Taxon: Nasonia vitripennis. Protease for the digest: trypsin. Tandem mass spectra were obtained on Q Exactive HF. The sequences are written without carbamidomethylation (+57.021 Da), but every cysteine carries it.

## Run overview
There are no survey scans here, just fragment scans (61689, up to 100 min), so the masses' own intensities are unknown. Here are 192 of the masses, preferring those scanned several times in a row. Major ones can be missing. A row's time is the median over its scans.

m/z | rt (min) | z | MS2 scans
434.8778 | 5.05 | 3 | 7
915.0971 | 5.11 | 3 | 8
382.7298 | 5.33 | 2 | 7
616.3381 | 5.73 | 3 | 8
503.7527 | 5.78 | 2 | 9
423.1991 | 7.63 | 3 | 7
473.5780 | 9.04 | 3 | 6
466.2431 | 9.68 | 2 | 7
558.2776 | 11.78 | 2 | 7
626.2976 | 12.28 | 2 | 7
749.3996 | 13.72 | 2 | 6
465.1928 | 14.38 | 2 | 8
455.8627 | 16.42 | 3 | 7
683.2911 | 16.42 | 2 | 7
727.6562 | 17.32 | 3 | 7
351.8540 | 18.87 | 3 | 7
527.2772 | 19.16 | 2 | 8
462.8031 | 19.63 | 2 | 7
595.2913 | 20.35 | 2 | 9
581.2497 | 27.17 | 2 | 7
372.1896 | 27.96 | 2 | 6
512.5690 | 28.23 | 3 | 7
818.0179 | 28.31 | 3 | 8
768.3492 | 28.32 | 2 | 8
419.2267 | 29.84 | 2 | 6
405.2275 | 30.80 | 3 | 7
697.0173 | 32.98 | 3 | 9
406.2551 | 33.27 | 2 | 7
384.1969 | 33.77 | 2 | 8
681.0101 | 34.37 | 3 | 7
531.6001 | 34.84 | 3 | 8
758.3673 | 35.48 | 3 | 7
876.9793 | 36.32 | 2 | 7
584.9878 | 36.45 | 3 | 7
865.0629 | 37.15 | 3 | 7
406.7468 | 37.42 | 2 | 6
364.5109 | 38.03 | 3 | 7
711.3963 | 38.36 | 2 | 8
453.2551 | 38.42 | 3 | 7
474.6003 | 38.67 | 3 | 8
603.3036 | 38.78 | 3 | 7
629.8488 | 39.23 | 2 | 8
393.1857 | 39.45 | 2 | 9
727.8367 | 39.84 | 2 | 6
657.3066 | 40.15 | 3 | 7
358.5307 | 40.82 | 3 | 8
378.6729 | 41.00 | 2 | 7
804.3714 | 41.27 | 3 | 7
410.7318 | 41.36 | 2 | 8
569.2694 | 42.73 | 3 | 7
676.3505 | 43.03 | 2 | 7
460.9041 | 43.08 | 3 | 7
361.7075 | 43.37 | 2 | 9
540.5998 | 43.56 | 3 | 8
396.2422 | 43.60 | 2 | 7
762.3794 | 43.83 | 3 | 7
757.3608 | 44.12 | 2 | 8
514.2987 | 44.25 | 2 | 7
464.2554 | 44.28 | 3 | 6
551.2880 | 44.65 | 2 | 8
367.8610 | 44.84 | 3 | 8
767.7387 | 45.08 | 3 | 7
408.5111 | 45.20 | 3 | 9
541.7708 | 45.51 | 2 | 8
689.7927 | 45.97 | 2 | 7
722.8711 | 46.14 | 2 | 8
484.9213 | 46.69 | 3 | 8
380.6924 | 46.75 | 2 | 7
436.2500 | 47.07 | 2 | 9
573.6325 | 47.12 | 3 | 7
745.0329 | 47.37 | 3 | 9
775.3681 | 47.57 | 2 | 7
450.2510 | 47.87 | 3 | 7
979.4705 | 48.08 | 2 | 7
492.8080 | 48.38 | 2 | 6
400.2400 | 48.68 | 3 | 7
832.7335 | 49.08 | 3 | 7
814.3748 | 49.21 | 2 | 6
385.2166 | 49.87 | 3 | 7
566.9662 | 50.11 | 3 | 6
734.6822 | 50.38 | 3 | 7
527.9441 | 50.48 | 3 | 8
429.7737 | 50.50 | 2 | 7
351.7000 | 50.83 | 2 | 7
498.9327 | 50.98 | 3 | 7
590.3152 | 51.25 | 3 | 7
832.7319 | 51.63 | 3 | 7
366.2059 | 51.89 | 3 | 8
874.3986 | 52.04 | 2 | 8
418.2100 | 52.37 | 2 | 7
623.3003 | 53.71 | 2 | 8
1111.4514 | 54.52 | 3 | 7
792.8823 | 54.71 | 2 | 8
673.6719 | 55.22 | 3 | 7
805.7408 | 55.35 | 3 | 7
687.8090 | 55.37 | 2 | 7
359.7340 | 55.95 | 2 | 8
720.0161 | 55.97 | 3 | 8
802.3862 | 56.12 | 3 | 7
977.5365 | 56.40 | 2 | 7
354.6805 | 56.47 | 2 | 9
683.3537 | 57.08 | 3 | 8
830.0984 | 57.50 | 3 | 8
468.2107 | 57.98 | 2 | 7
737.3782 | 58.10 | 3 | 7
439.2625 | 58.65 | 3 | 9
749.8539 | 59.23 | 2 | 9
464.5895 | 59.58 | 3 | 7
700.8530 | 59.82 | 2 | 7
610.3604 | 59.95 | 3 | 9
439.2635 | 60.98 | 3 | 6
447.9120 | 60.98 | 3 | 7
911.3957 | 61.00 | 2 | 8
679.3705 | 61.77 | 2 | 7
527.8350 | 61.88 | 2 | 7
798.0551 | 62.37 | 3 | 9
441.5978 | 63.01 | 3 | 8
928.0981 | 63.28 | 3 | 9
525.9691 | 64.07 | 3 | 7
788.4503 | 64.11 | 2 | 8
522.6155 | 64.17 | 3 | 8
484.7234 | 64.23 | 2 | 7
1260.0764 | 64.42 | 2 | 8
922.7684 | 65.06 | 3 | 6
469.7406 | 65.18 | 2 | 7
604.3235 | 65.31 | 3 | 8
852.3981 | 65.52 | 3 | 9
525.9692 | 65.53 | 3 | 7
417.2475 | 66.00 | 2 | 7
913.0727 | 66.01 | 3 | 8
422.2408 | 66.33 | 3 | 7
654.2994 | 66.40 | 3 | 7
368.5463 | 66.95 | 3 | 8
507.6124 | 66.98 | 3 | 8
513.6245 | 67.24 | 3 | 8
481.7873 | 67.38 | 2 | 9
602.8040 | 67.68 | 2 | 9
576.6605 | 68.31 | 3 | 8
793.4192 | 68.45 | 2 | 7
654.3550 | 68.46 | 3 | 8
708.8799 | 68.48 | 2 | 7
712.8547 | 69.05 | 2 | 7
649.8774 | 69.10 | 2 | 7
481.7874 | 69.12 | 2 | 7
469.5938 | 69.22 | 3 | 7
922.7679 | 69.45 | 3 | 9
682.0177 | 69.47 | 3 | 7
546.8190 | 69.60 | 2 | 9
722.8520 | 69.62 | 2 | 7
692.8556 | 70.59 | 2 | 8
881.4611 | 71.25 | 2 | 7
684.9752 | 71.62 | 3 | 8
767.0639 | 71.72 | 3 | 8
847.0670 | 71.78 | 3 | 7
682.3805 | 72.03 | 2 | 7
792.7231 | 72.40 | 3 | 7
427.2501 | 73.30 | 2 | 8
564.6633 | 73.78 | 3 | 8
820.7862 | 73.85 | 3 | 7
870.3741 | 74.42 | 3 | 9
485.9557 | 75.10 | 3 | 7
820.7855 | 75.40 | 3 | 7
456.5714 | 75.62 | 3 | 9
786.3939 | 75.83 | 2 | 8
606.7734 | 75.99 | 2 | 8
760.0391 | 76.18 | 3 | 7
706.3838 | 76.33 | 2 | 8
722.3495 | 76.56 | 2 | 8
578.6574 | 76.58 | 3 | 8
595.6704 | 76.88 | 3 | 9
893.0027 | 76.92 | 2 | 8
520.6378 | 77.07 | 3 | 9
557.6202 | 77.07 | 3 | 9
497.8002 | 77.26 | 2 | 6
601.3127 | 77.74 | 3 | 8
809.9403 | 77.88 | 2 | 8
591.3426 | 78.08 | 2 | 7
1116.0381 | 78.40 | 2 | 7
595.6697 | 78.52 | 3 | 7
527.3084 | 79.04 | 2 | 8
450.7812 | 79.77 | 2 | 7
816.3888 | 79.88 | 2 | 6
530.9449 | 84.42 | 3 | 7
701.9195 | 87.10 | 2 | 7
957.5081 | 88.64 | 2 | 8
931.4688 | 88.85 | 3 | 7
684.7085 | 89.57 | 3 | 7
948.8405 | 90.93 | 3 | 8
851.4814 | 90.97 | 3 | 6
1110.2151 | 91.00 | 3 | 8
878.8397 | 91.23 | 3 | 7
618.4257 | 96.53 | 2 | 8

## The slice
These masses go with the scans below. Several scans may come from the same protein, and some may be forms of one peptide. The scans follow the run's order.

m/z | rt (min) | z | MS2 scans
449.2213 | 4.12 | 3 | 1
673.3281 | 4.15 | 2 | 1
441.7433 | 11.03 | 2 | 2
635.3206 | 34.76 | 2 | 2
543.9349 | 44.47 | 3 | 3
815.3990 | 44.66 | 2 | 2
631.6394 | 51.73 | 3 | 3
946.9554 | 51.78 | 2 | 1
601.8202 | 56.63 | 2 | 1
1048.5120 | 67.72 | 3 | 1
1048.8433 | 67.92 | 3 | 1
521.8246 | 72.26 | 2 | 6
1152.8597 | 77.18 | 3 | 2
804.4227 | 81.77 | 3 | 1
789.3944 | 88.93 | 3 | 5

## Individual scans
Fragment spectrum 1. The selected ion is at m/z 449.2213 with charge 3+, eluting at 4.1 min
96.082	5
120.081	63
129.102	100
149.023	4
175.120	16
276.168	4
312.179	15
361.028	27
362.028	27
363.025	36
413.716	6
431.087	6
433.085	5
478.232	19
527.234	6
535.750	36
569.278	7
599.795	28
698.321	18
Putative IDs:
1) FKDEKEQEHR	99%
From: GH18 domain-containing protein (100115837, A0A7M7G1W5)
Marked peaks: y(1) +R = 175.12, y(2) +H = 312.18, y(4) +QE = 569.28, y(5) +E = 698.32, y(6)^2 +K = 413.72, y(7)^2 +E = 478.23, y(8)^2 +D = 535.75, y(9)^2 +K = 599.80, b(2) +FK = 276.17, y(8)-17^2 = 527.23, Imm-F = 120.08

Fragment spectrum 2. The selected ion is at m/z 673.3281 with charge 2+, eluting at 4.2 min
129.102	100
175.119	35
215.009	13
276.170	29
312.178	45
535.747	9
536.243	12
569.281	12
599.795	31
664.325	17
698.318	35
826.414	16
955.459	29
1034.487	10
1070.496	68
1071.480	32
The same neutral mass as scan 1, in a different charge state and at about the same time. The peaks in common include scan 1's b(2), y(1), y(2), y(4), y(5), y(8)^2 and y(9)^2.
Putative IDs:
1) FKDEKEQEHR	99%
From: GH18 domain-containing protein (100115837, A0A7M7G1W5)
Marked peaks: y(1) +R = 175.12, y(2) +H = 312.18, y(4) +QE = 569.28, y(5) +E = 698.32, y(6) +K = 826.41, y(7) +E = 955.46, y(8) +D = 1070.50, y(8)^2 = 535.75, y(9)^2 +K = 599.80, b(2) +FK = 276.17, b(8) = 1034.49, prec-18^2 = 664.33

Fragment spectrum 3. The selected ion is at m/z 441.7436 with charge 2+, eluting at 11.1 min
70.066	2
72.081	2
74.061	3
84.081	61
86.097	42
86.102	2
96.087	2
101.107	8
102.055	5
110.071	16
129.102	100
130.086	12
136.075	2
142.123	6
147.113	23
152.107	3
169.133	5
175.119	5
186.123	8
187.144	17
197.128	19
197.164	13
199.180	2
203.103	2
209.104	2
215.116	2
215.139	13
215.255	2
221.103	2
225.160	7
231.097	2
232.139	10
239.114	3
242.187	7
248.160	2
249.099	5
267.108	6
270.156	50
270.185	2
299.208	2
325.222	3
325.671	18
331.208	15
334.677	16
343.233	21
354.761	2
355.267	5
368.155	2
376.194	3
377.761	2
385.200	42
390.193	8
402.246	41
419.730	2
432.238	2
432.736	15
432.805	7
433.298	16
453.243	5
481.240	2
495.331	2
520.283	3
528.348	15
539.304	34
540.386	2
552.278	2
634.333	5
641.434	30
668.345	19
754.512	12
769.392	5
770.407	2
Putative IDs:
1) LTEHAVGR	99%
From: GH18 domain-containing protein (100115837, A0A7M7G1W5)
Marked peaks: y(1) +R = 175.12, y(2) +G = 232.14, y(3) +V = 331.21, y(4) +A = 402.25, y(5) +H = 539.30, y(5)^2 = 270.16, y(6) +E = 668.35, y(6)^2 = 334.68, y(7) +T = 769.39, y(7)^2 = 385.20, b(2) +LT = 215.14, b(4) +EH = 481.24, b(5) +A = 552.28, y(2)-17 = 215.12, y(6)-18^2 = 325.67, y(7)-18^2 = 376.19, b(2)-18 = 197.13, a(2) = 187.14, a(4) = 453.24, prec-18^2 = 432.74, int. TE-28 = 203.10, int. HA = 209.10, int. TE = 231.10, int. EH-28 = 239.11, int. EH-18 = 249.10, int. EH = 267.11, int. TEH = 368.16, Imm-V = 72.08, Imm-T = 74.06, Imm-L/I = 86.10, Imm-E = 102.06, Imm-H = 110.07

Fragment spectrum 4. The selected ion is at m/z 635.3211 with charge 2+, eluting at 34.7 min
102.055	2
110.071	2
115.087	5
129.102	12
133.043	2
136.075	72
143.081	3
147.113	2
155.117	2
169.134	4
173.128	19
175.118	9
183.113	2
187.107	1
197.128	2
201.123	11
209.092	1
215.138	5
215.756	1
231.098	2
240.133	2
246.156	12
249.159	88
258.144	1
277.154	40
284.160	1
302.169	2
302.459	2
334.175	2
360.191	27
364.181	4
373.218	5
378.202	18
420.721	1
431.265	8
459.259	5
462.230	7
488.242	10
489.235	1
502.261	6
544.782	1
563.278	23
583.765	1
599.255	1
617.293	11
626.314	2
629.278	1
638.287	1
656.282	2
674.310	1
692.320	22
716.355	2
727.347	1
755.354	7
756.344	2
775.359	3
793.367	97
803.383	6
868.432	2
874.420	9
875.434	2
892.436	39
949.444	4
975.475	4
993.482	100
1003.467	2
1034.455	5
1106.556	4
Putative IDs:
1) YLTVTETSEAR	99%
From: GH18 domain-containing protein (100115837, A0A7M7G1W5)
Marked peaks: y(1) +R = 175.12, y(2) +A = 246.16, y(4) +SE = 462.23, y(5) +T = 563.28, y(6) +E = 692.32, y(7) +T = 793.37, y(8) +V = 892.44, y(9) +T = 993.48, b(2) +YL = 277.15, b(3) +T = 378.20, y(6)-18 = 674.31, y(7)-18 = 775.36, y(8)-18 = 874.42, y(9)-18 = 975.48, y(9)-18^2 = 488.24, y(10)-18^2 = 544.78, b(3)-18 = 360.19, b(4)-18 = 459.26, a(2) = 249.16, prec-18^2 = 626.31, int. TV-28 = 173.13, int. TV-18 = 183.11, int. LT-18 = 197.13, int. TV = 201.12, int. LT = 215.14, int. TE = 231.10, int. TVT-18 = 284.16, int. TVT = 302.17, Imm-E = 102.06, Imm-Y = 136.08

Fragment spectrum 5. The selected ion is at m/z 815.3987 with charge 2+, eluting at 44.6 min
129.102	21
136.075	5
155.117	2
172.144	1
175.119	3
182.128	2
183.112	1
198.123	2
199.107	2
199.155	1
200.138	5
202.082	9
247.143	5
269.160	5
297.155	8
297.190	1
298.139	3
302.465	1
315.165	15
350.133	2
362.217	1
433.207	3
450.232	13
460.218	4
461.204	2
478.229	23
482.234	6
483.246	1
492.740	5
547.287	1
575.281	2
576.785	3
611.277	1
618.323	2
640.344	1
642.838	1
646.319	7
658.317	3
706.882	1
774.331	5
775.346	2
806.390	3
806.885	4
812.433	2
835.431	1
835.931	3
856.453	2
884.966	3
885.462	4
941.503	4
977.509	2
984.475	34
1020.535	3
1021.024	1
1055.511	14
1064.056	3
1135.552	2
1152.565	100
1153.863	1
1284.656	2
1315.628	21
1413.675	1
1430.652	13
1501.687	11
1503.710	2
Putative IDs:
1) KADYPAPIYESYGR	99%
From: GH18 domain-containing protein (100115837, A0A7M7G1W5)
Marked peaks: y(1) +R = 175.12, y(4) +SYG = 482.23, y(5) +E = 611.28, y(6) +Y = 774.33, y(8) +PI = 984.48, y(8)^2 = 492.74, y(9) +A = 1055.51, y(10) +P = 1152.57, y(10)^2 = 576.79, y(11) +Y = 1315.63, y(11)^2 = 658.32, y(12) +D = 1430.65, y(13) +A = 1501.69, b(2) +KA = 200.14, b(3) +D = 315.17, b(4) +Y = 478.23, b(5) +P = 575.28, b(6) +A = 646.32, b(8) +PI = 856.45, b(2)-18 = 182.13, b(2)-17 = 183.11, b(3)-18 = 297.16, b(3)-17 = 298.14, b(4)-18 = 460.22, b(4)-17 = 461.20, a(2) = 172.14, a(4) = 450.23, a(5) = 547.29, a(6) = 618.32, prec-18^2 = 806.39, prec-17^2 = 806.89, int. ADY = 350.13, Imm-Y = 136.08

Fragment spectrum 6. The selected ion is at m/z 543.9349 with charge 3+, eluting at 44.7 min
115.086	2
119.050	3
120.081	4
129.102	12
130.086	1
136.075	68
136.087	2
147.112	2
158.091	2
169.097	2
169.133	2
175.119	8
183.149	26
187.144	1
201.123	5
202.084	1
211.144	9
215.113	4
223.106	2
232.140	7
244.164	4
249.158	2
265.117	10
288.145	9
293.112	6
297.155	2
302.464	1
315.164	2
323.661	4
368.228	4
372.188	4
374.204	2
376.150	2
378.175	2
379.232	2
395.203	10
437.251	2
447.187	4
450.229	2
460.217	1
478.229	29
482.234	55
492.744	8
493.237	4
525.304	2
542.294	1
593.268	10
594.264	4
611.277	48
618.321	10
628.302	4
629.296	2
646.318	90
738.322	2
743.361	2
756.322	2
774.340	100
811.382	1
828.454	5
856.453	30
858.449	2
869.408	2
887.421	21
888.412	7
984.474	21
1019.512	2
Same neutral mass as scan 5, in a different charge state and at about the same time. Shared peaks include scan 5's b(6), b(8), y(1), y(4), y(5), y(6), y(8) and y(8)^2.
Putative IDs:
1) KADYPAPIYESYGR	99%
From: GH18 domain-containing protein (100115837, A0A7M7G1W5)
Marked peaks: y(1) +R = 175.12, y(2) +G = 232.14, y(3) +Y = 395.20, y(4) +S = 482.23, y(5) +E = 611.28, y(6) +Y = 774.34, y(7) +I = 887.42, y(8) +P = 984.47, y(8)^2 = 492.74, b(3) +KAD = 315.16, b(4) +Y = 478.23, b(5)^2 +P = 288.15, b(6) +A = 646.32, b(6)^2 = 323.66, b(7)^2 +P = 372.19, b(8) +I = 856.45, b(9) +Y = 1019.51, y(1)-17 = 158.09, y(2)-17 = 215.11, y(3)-17 = 378.18, y(5)-18 = 593.27, y(6)-18 = 756.32, y(7)-18 = 869.41, b(3)-18 = 297.16, b(4)-18 = 460.22, b(6)-18 = 628.30, b(6)-17 = 629.30, a(6) = 618.32, a(8) = 828.45, int. PA = 169.10, int. PI-28 = 183.15, int. PI = 211.14, int. YE-28 = 265.12, int. YE = 293.11, int. PIY = 374.20, int. DYP = 376.15, int. PAPI = 379.23, int. ADYP = 447.19, int. PAPIY = 542.29, Imm-Y = 136.08

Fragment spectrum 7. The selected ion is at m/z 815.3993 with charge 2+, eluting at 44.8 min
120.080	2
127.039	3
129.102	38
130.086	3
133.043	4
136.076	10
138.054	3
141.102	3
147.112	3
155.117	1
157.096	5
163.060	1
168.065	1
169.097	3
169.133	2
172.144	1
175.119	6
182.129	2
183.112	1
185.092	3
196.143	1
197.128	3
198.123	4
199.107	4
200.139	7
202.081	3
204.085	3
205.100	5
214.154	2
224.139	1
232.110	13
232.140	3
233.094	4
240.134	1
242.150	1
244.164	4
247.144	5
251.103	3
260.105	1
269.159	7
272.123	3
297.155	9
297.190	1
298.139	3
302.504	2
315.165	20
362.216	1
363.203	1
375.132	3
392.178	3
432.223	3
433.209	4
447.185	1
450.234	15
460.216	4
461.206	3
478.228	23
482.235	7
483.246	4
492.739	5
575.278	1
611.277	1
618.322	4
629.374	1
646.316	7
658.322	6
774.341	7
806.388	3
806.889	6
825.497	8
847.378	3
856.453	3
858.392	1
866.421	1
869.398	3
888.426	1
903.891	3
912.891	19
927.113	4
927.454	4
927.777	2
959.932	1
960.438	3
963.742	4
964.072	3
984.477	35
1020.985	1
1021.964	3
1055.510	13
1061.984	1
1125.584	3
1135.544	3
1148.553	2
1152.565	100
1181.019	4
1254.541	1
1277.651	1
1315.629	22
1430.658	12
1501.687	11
The same neutral mass as scan 6, at another charge and at about the same time. Recurring here: that scan's b(8), y(1), y(2), y(4), y(5), y(6), y(8) and y(8)^2.
Putative IDs:
1) KADYPAPIYESYGR	99%
From: GH18 domain-containing protein (100115837, A0A7M7G1W5)
Marked peaks: y(1) +R = 175.12, y(2) +G = 232.14, y(4) +SY = 482.24, y(5) +E = 611.28, y(6) +Y = 774.34, y(8) +PI = 984.48, y(8)^2 = 492.74, y(9) +A = 1055.51, y(10) +P = 1152.57, y(11) +Y = 1315.63, y(11)^2 = 658.32, y(12) +D = 1430.66, y(13) +A = 1501.69, b(2) +KA = 200.14, b(3) +D = 315.17, b(4) +Y = 478.23, b(5) +P = 575.28, b(6) +A = 646.32, b(8) +PI = 856.45, b(10) +YE = 1148.55, y(10)-17 = 1135.54, b(2)-18 = 182.13, b(2)-17 = 183.11, b(3)-18 = 297.16, b(3)-17 = 298.14, b(4)-18 = 460.22, b(4)-17 = 461.21, a(2) = 172.14, a(4) = 450.23, a(6) = 618.32, prec-18^2 = 806.39, prec-17^2 = 806.89, int. PA-28 = 141.10, int. PA = 169.10, int. SY = 251.10, int. ADYP = 447.19, Imm-Y = 136.08

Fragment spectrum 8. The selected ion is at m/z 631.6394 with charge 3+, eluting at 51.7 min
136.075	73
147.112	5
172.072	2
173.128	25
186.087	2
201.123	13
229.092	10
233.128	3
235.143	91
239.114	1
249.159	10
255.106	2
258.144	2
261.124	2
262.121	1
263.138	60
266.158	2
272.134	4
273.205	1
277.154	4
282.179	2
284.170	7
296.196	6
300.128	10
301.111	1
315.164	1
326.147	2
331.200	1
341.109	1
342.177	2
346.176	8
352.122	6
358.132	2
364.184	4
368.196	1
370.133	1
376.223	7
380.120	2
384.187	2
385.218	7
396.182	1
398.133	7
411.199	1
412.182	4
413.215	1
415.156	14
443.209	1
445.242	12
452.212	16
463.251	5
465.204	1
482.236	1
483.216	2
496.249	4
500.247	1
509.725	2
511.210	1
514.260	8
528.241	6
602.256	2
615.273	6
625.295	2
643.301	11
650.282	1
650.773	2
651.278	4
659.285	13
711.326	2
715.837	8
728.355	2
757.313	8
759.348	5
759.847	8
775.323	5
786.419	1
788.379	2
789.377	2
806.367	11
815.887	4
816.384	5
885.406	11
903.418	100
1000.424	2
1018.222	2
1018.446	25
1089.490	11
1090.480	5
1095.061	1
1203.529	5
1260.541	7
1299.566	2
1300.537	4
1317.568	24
Putative IDs:
1) VYLSIGGNADPYEETHK	99%
From: GH18 domain-containing protein (100115837, A0A7M7G1W5)
Marked peaks: y(1) +K = 147.11, y(2) +H = 284.17, y(3) +T = 385.22, y(4) +E = 514.26, y(5) +E = 643.30, y(6) +Y = 806.37, y(7) +P = 903.42, y(7)^2 = 452.21, y(8) +D = 1018.45, y(8)^2 = 509.73, y(9) +A = 1089.49, y(10) +N = 1203.53, y(11) +G = 1260.54, y(12) +G = 1317.57, y(12)^2 = 659.29, y(13)^2 +I = 715.84, y(14)^2 +S = 759.35, y(15)^2 +L = 815.89, b(2) +VY = 263.14, b(3) +L = 376.22, b(4) +S = 463.25, y(2)-18 = 266.16, y(3)-17 = 368.20, y(4)-18 = 496.25, y(5)-18 = 625.30, y(7)-18 = 885.41, y(7)-18^2 = 443.21, y(8)-18 = 1000.42, y(12)-18 = 1299.57, y(12)-17 = 1300.54, y(12)-18^2 = 650.28, y(12)-17^2 = 650.77, b(4)-18 = 445.24, b(8)-18 = 786.42, a(2) = 235.14, int. GN = 172.07, int. LS-28 = 173.13, int. NA = 186.09, int. LS = 201.12, int. GGN = 229.09, int. PY-28 = 233.13, int. TH = 239.11, int. YL-28 = 249.16, int. SIG = 258.14, int. PY = 261.12, int. YL = 277.15, int. GGNA = 300.13, int. SIGG = 315.16, int. IGGN = 342.18, int. YLS-18 = 346.18, int. GNAD = 358.13, int. YLS = 364.18, int. PYEETH = 757.31, Imm-Y = 136.08, y(14)^2 iso1 = 759.85, y(15)^2 iso1 = 816.38

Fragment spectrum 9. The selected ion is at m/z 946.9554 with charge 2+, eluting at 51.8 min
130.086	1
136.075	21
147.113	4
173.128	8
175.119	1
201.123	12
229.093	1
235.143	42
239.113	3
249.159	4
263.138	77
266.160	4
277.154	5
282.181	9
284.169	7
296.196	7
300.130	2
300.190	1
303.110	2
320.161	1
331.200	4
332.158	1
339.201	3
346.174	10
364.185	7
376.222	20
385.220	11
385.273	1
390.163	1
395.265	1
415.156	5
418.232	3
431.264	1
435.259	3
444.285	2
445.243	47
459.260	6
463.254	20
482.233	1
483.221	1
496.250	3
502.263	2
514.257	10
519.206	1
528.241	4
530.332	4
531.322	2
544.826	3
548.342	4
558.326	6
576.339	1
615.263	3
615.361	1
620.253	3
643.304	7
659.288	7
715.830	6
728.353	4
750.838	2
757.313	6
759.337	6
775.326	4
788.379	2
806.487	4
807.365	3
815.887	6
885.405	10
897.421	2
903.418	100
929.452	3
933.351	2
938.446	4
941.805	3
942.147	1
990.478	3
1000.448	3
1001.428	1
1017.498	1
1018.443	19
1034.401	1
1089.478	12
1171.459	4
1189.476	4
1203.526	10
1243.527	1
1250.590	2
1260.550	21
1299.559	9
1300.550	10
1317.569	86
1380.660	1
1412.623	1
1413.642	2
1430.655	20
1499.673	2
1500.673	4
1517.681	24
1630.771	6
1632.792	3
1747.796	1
Same neutral mass as scan 8, in a different charge state and at about the same time. Recurring here: scan 8's y(9), y(10), y(11), y(12), y(12)^2, y(13)^2, y(14)^2 and y(15)^2.
Putative IDs:
1) VYLSIGGNADPYEETHK	99%
From: GH18 domain-containing protein (100115837, A0A7M7G1W5)
Marked peaks: y(1) +K = 147.11, y(2) +H = 284.17, y(3) +T = 385.22, y(4) +E = 514.26, y(5) +E = 643.30, y(7) +PY = 903.42, y(8) +D = 1018.44, y(9) +A = 1089.48, y(10) +N = 1203.53, y(11) +G = 1260.55, y(12) +G = 1317.57, y(12)^2 = 659.29, y(13) +I = 1430.66, y(13)^2 = 715.83, y(14) +S = 1517.68, y(14)^2 = 759.34, y(15) +L = 1630.77, y(15)^2 = 815.89, y(16)^2 +Y = 897.42, b(2) +VY = 263.14, b(3) +L = 376.22, b(4) +S = 463.25, b(5) +I = 576.34, b(10) = 990.48, b(12) +PY = 1250.59, y(1)-17 = 130.09, y(2)-18 = 266.16, y(4)-18 = 496.25, y(7)-18 = 885.41, y(8)-17 = 1001.43, y(11)-17 = 1243.53, y(12)-18 = 1299.56, y(12)-17 = 1300.55, y(13)-17 = 1413.64, y(14)-18 = 1499.67, y(14)-17 = 1500.67, y(14)-17^2 = 750.84, y(15)-17^2 = 807.37, b(4)-18 = 445.24, b(5)-18 = 558.33, a(2) = 235.14, a(4) = 435.26, a(5) = 548.34, prec-17^2 = 938.45, int. LS-28 = 173.13, int. LS = 201.12, int. GGN = 229.09, int. TH = 239.11, int. YL-28 = 249.16, int. YL = 277.15, int. GGNA = 300.13, int. YLS-18 = 346.17, int. YLS = 364.19, int. PYE = 390.16, int. PYEE = 519.21, int. PYEET = 620.25, int. PYEETH = 757.31, Imm-Y = 136.08

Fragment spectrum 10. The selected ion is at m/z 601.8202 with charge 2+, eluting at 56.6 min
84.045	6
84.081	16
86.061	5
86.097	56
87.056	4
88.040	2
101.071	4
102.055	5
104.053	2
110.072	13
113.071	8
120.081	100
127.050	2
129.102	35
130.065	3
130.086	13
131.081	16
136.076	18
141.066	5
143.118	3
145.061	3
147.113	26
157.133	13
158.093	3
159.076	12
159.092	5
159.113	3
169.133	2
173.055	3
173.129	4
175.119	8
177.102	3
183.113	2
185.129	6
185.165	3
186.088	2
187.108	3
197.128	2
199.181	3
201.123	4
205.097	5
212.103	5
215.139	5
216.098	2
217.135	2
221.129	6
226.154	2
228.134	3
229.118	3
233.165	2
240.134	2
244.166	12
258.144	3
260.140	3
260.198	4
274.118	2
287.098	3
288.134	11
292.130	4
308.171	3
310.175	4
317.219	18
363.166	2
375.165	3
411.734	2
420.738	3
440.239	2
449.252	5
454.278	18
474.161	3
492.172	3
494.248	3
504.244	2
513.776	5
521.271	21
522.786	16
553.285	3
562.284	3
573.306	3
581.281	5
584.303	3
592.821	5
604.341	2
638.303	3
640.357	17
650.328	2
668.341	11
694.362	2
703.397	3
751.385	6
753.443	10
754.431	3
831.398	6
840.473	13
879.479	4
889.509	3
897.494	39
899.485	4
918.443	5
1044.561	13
Putative IDs:
1) GTFGSLWHGIK	99%
From: GH18 domain-containing protein (100115837, A0A7M7G1W5)
Marked peaks: y(1) +K = 147.11, y(2) +I = 260.20, y(3) +G = 317.22, y(4) +H = 454.28, y(5) +W = 640.36, y(6) +L = 753.44, y(7) +S = 840.47, y(7)^2 = 420.74, y(8) +G = 897.49, y(8)^2 = 449.25, y(9) +F = 1044.56, y(9)^2 = 522.79, y(10)^2 +T = 573.31, b(2) +GT = 159.08, b(4) +FG = 363.17, y(1)-18 = 129.10, y(1)-17 = 130.09, y(7)-18^2 = 411.73, y(8)-18 = 879.48, y(9)-18^2 = 513.78, b(2)-18 = 141.07, b(3)-18 = 288.13, a(2) = 131.08, prec-18^2 = 592.82, int. GS-18 = 127.05, int. GS = 145.06, int. SL-28 = 173.13, int. FG-28 = 177.10, int. SL-18 = 183.11, int. SL = 201.12, int. FG = 205.10, int. GSL-18 = 240.13, int. GSL = 258.14, int. FGS-18 = 274.12, int. FGS = 292.13, int. HGI = 308.17, int. LWHG = 494.25, Imm-K-17 = 84.08, Imm-L/I = 86.10, Imm-H = 110.07, Imm-F = 120.08, Imm-W = 159.09

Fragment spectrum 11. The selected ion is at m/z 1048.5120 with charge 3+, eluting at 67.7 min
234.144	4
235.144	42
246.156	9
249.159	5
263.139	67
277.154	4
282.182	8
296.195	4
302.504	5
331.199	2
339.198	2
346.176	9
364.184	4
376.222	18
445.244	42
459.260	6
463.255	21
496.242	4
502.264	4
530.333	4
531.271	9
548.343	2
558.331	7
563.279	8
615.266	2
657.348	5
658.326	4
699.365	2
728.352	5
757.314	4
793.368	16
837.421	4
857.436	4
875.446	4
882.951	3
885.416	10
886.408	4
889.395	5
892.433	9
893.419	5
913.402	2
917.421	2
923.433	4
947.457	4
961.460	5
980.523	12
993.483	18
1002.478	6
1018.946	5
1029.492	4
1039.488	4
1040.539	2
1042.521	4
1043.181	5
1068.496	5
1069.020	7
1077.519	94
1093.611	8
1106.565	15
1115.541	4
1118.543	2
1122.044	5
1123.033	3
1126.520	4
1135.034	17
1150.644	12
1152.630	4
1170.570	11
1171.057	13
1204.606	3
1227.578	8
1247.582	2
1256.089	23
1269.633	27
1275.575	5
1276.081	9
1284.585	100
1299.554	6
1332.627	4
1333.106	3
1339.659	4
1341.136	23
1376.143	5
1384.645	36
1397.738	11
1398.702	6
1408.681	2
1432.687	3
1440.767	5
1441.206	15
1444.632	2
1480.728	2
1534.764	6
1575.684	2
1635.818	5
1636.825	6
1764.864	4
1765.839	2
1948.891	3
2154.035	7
Against scan 8, this peptide measures about 1250.62 Da heavier. Recurring here: that scan's b(2), b(3) and b(4). Shifted by that mass: that scan's y(1) to 1397.74 (y(12) here), y(2) to 1534.76 (y(13) here), y(3) to 1635.82 (y(14) here), y(4) to 1764.86 (y(15) here), y(7) to 2154.04 (y(18) here).
Putative IDs:
1) VYLSIGGNADPYEETHKYLTVTETSEAR	99%
From: GH18 domain-containing protein (100115837, A0A7M7G1W5)
Marked peaks: y(2) +AR = 246.16, y(5) +TSE = 563.28, y(7) +TE = 793.37, y(8) +V = 892.43, y(9) +T = 993.48, y(10) +L = 1106.57, y(11) +Y = 1269.63, y(12) +K = 1397.74, y(12)^2 = 699.37, y(13) +H = 1534.76, y(14) +T = 1635.82, y(15) +E = 1764.86, y(15)^2 = 882.95, y(16)^2 +E = 947.46, y(18) +PY = 2154.04, y(18)^2 = 1077.52, y(19)^2 +D = 1135.03, y(20)^2 +A = 1170.57, y(21)^2 +N = 1227.58, y(22)^2 +G = 1256.09, y(23)^2 +G = 1284.59, y(24)^2 +I = 1341.14, y(25)^2 +S = 1384.65, y(25)^3 = 923.43, y(26)^2 +L = 1441.21, b(2) +VY = 263.14, b(3) +L = 376.22, b(4) +S = 463.26, b(9) = 875.45, y(18)-18^2 = 1068.50, y(18)-17^2 = 1069.02, y(19)-17^2 = 1126.52, y(22)-17^2 = 1247.58, y(23)-18^2 = 1275.58, y(23)-17^2 = 1276.08, y(26)-17^2 = 1432.69, b(4)-18 = 445.24, b(5)-18 = 558.33, b(9)-18 = 857.44, b(24)-18^2 = 1332.63, b(25)-18^2 = 1376.14, a(2) = 235.14, prec-18^3 = 1042.52, int. YL-28 = 249.16, int. YL = 277.15, int. YLS-18 = 346.18, int. YLS = 364.18, int. PYEETH = 757.31, y(14) iso1 = 1636.83

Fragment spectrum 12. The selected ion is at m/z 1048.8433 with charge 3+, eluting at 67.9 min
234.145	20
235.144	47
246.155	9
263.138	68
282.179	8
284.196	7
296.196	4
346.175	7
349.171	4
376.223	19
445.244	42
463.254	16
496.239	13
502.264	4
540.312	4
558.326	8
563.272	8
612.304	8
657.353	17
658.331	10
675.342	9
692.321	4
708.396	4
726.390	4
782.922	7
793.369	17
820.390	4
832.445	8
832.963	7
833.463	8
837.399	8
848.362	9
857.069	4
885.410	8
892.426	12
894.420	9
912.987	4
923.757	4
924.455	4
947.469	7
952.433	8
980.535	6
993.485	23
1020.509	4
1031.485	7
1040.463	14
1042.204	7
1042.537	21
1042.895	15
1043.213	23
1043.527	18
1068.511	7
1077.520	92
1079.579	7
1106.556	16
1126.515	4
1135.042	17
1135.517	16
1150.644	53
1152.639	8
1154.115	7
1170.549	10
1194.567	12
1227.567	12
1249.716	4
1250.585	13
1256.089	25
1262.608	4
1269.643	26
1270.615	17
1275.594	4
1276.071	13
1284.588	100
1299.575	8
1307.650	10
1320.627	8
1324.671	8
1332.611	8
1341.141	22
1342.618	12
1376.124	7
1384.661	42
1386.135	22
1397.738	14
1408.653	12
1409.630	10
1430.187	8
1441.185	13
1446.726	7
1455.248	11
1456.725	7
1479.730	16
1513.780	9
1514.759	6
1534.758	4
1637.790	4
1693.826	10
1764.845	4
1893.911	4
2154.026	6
Putative IDs:
1) VYLSIGGNADPYEETHKYLTVTETSEAR via the M+1 peak	99%
From: GH18 domain-containing protein (100115837, A0A7M7G1W5)
Marked peaks: y(2) +AR = 246.16, y(5) +TSE = 563.27, y(6) +E = 692.32, y(7) +T = 793.37, y(8) +V = 892.43, y(9) +T = 993.49, y(10) +L = 1106.56, y(11) +Y = 1269.64, y(12) +K = 1397.74, y(13) +H = 1534.76, y(15) +ET = 1764.85, y(16) +E = 1893.91, y(16)^2 = 947.47, y(18) +PY = 2154.03, y(18)^2 = 1077.52, y(19)^2 +D = 1135.04, y(20)^2 +A = 1170.55, y(21)^2 +N = 1227.57, y(22)^2 +G = 1256.09, y(23)^2 +G = 1284.59, y(24)^2 +I = 1341.14, y(25)^2 +S = 1384.66, y(26)^2 +L = 1441.19, b(2) +VY = 263.14, b(3) +L = 376.22, b(4) +S = 463.25, b(12) = 1250.59, y(18)-18^2 = 1068.51, y(19)-17^2 = 1126.52, y(23)-18^2 = 1275.59, y(23)-17^2 = 1276.07, y(24)-17^2 = 1332.61, y(25)-17^2 = 1376.12, b(4)-18 = 445.24, b(5)-18 = 558.33, a(2) = 235.14

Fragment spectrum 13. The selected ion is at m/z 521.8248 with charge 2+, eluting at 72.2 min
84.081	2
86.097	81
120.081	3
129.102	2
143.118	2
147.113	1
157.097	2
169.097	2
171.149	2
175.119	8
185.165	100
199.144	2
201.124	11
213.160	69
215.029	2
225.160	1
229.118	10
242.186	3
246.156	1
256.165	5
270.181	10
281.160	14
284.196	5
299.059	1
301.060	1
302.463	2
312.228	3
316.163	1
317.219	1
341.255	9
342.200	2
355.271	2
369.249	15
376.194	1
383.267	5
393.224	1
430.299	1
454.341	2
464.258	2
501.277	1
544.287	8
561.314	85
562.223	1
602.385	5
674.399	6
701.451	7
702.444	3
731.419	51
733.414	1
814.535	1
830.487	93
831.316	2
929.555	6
Putative IDs:
1) IVVGIPAFAR	99%
From: GH18 domain-containing protein (100115837, A0A7M7G1W5)
Marked peaks: y(1) +R = 175.12, y(2) +A = 246.16, y(3) +F = 393.22, y(4) +A = 464.26, y(5) +P = 561.31, y(5)^2 = 281.16, y(6) +I = 674.40, y(7) +G = 731.42, y(8) +V = 830.49, y(9) +V = 929.56, b(2) +IV = 213.16, b(3) +V = 312.23, b(4) +G = 369.25, y(3)-17 = 376.19, y(5)-17 = 544.29, a(2) = 185.17, a(4) = 341.26, int. VG-28 = 129.10, int. VG = 157.10, int. PA = 169.10, int. VV-28 = 171.15, int. VV = 199.14, int. VVG = 256.17, int. VGI = 270.18, int. PAF = 316.16, Imm-L/I = 86.10, Imm-F = 120.08
Probable co-eluting peptide: DLIVATIAVK, charge 2, m/z 521.83; its peaks: y(1) = 147.11, b(2) = 229.12, y(3) = 317.22, b(3) = 342.20, y(4) = 430.30, y(6) = 602.39, y(7) = 701.45, y(8) = 814.54

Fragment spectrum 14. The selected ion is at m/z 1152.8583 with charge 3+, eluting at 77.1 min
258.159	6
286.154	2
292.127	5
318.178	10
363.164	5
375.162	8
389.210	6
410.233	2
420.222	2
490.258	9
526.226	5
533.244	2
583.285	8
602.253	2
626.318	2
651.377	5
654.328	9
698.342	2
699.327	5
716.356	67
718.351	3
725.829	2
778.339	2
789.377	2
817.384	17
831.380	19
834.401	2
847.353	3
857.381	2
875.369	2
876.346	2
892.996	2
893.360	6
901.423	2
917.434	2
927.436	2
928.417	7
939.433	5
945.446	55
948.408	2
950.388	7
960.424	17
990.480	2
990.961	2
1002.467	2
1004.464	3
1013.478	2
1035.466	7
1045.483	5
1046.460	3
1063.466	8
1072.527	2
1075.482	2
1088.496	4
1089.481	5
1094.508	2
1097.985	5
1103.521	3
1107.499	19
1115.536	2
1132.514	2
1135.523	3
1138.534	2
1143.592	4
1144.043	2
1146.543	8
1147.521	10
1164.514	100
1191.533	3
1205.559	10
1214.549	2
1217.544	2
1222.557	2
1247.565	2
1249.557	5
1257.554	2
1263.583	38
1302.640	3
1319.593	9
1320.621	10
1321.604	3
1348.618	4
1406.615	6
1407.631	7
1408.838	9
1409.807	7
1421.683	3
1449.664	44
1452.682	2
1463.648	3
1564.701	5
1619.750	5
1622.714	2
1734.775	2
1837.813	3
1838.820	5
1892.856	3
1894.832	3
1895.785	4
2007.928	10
Putative IDs:
1) KYGAYAYQPYNSGTGTDGIWVGFEDPETAGNK	99%
From: GH18 domain-containing protein (100115837, A0A7M7G1W5)
Marked peaks: y(3) +GNK = 318.18, y(4) +A = 389.21, y(5) +T = 490.26, y(7) +PE = 716.36, y(8) +D = 831.38, y(9) +E = 960.42, y(10) +F = 1107.50, y(11) +G = 1164.51, y(12) +V = 1263.58, y(13) +W = 1449.66, y(15) +GI = 1619.75, y(16) +D = 1734.78, y(18) +GT = 1892.86, y(25)^2 = 1320.62, b(4) = 420.22, b(5) +Y = 583.29, b(6) +A = 654.33, b(7) +Y = 817.38, b(8) +Q = 945.45, b(10) +PY = 1205.56, b(11) +N = 1319.59, b(12) +S = 1406.62, b(13) +G = 1463.65, b(14) +T = 1564.70, b(17) +GTD = 1837.81, b(18) +G = 1894.83, b(19) +I = 2007.93, b(19)^2 = 1004.46, y(7)-18 = 698.34, y(7)-17 = 699.33, y(10)-18 = 1089.48, y(24)-18^2 = 1247.57, b(8)-18 = 927.44, b(8)-17 = 928.42, b(20)-18^2 = 1088.50, b(21)-17^2 = 1138.53, int. WV-28 = 258.16, int. WV = 286.15, int. YQ = 292.13, int. AYQ = 363.16, int. PYN = 375.16, int. YAYQ = 526.23, b(17) iso1 = 1838.82

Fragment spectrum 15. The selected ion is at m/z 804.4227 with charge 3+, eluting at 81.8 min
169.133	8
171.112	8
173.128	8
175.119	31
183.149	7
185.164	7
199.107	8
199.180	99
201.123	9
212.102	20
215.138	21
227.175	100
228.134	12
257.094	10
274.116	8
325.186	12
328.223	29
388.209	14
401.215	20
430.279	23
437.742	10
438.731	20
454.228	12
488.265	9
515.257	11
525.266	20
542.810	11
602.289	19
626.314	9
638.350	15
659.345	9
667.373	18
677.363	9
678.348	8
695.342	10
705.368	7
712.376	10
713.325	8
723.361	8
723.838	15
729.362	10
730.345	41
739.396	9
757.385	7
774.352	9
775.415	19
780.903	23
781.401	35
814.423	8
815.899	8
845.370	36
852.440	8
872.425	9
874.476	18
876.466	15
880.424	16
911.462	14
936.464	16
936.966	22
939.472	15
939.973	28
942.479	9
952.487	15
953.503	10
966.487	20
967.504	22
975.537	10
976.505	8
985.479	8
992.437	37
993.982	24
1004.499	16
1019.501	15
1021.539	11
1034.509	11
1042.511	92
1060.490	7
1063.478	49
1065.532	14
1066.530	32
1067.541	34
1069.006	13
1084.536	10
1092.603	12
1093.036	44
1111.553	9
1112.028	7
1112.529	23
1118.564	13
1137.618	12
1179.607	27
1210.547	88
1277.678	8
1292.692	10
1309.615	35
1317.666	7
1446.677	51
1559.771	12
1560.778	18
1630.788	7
Putative IDs:
1) LLTPNLEAIHVFAFDQSNPER	90%
From: GH18 domain-containing protein (100115837, A0A7M7G1W5)
Marked peaks: y(1) +R = 175.12, y(3) +PE = 401.22, y(4) +N = 515.26, y(5) +S = 602.29, y(6) +Q = 730.35, y(7) +D = 845.37, y(8) +F = 992.44, y(9) +A = 1063.48, y(10) +F = 1210.55, y(11) +V = 1309.62, y(12) +H = 1446.68, y(12)^2 = 723.84, y(13) +I = 1559.77, y(14) +A = 1630.79, y(14)^2 = 815.90, y(15)^2 +E = 880.42, y(16)^2 +L = 936.97, y(17)^2 +N = 993.98, y(18)^2 +P = 1042.51, y(18)^3 = 695.34, y(19)^2 +T = 1093.04, b(2) +LL = 227.18, b(3) +T = 328.22, y(6)-17 = 713.33, y(17)-17^2 = 985.48, y(19)-17^2 = 1084.54, b(10)-18^2 = 542.81, b(14)-17^2 = 775.42, a(2) = 199.18, int. TP-28 = 171.11, int. TP = 199.11, int. PN = 212.10, int. LT = 215.14, int. NL = 228.13, int. PNL = 325.19, int. PNLE = 454.23, int. PNLEA = 525.27, int. PNLEAI = 638.35, y(13) iso1 = 1560.78
Probable co-eluting peptide: WSEEGPYPFHINFPYDGVVR, charge 3, m/z 803.71; its peaks: b(2) = 274.12, y(4) = 430.28, y(8) = 952.49, y(9) = 1066.53, y(10) = 1179.61

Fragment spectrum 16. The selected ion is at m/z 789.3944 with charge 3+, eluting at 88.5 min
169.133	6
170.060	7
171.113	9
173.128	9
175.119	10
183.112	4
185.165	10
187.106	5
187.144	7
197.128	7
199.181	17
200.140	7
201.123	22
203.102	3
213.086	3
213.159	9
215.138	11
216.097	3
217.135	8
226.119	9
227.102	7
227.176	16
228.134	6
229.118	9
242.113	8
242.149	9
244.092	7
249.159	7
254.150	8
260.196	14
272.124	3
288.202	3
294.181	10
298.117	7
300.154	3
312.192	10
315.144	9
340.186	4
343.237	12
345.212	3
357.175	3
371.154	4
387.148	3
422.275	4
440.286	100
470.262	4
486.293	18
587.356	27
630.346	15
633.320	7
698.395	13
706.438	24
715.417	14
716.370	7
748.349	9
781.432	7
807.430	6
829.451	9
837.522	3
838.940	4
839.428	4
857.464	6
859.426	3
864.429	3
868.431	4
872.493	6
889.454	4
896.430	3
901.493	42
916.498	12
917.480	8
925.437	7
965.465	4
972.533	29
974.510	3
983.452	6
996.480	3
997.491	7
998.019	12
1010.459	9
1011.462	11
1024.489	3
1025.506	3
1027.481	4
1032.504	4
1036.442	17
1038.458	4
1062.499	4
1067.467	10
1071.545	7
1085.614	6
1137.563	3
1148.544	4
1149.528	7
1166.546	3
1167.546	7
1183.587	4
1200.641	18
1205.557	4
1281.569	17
Putative IDs:
1) LLQDYDFDGVDLAWQFPPVK	99%
From: GH18 domain-containing protein (100115837, A0A7M7G1W5)
Marked peaks: y(3) +PVK = 343.24, y(4) +P = 440.29, y(5) +F = 587.36, y(5)^2 = 294.18, y(6) +Q = 715.42, y(7) +W = 901.49, y(8) +A = 972.53, y(9) +L = 1085.61, y(10) +D = 1200.64, b(2) +LL = 227.18, b(4) +QD = 470.26, b(5) +Y = 633.32, b(6) +D = 748.35, b(8) +FD = 1010.46, b(9) +G = 1067.47, b(10) +V = 1166.55, b(11) +D = 1281.57, y(4)-18 = 422.28, y(6)-17 = 698.40, a(2) = 199.18, prec^2 = 1183.59, int. PV-28 = 169.13, int. PV = 197.13, int. DL-28 = 201.12, int. QD-28 = 216.10, int. DL = 229.12, int. LQ = 242.15, int. QD = 244.09, int. DGV = 272.12, int. DLA = 300.15, int. WQ = 315.14, int. LQD = 357.18

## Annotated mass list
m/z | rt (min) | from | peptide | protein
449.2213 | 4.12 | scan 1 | FKDEKEQEHR | GH18 domain-containing protein (A0A7M7G1W5)
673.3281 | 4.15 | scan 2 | FKDEKEQEHR | GH18 domain-containing protein (A0A7M7G1W5)
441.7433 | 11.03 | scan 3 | LTEHAVGR | GH18 domain-containing protein (A0A7M7G1W5)
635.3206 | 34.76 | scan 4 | YLTVTETSEAR | GH18 domain-containing protein (A0A7M7G1W5)
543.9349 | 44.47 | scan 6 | KADYPAPIYESYGR | GH18 domain-containing protein (A0A7M7G1W5)
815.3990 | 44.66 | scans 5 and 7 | KADYPAPIYESYGR | GH18 domain-containing protein (A0A7M7G1W5)
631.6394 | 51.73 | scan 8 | VYLSIGGNADPYEETHK | GH18 domain-containing protein (A0A7M7G1W5)
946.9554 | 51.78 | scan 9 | VYLSIGGNADPYEETHK | GH18 domain-containing protein (A0A7M7G1W5)
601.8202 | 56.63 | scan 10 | GTFGSLWHGIK | GH18 domain-containing protein (A0A7M7G1W5)
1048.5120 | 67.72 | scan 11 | VYLSIGGNADPYEETHKYLTVTETSEAR | GH18 domain-containing protein (A0A7M7G1W5)
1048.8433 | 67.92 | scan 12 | VYLSIGGNADPYEETHKYLTVTETSEAR via the M+1 peak | GH18 domain-containing protein (A0A7M7G1W5)
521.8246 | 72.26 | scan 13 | IVVGIPAFAR | GH18 domain-containing protein (A0A7M7G1W5)
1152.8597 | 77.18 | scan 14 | KYGAYAYQPYNSGTGTDGIWVGFEDPETAGNK | GH18 domain-containing protein (A0A7M7G1W5)
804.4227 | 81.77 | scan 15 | LLTPNLEAIHVFAFDQSNPER | GH18 domain-containing protein (A0A7M7G1W5)
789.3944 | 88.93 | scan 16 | LLQDYDFDGVDLAWQFPPVK | GH18 domain-containing protein (A0A7M7G1W5)

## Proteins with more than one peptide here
- Scans 1, 2, 3, 4, 5, 6, 7, 8, 9, 10, 11, 12, 13, 14, 15 and 16: 11 peptides of GH18 domain-containing protein (100115837, A0A7M7G1W5). These scans cover residues 108-135, 145-164, 170-180, 188-197, 236-256, 260-273, 296-305, 348-355 and 365-396 of its 437 residues.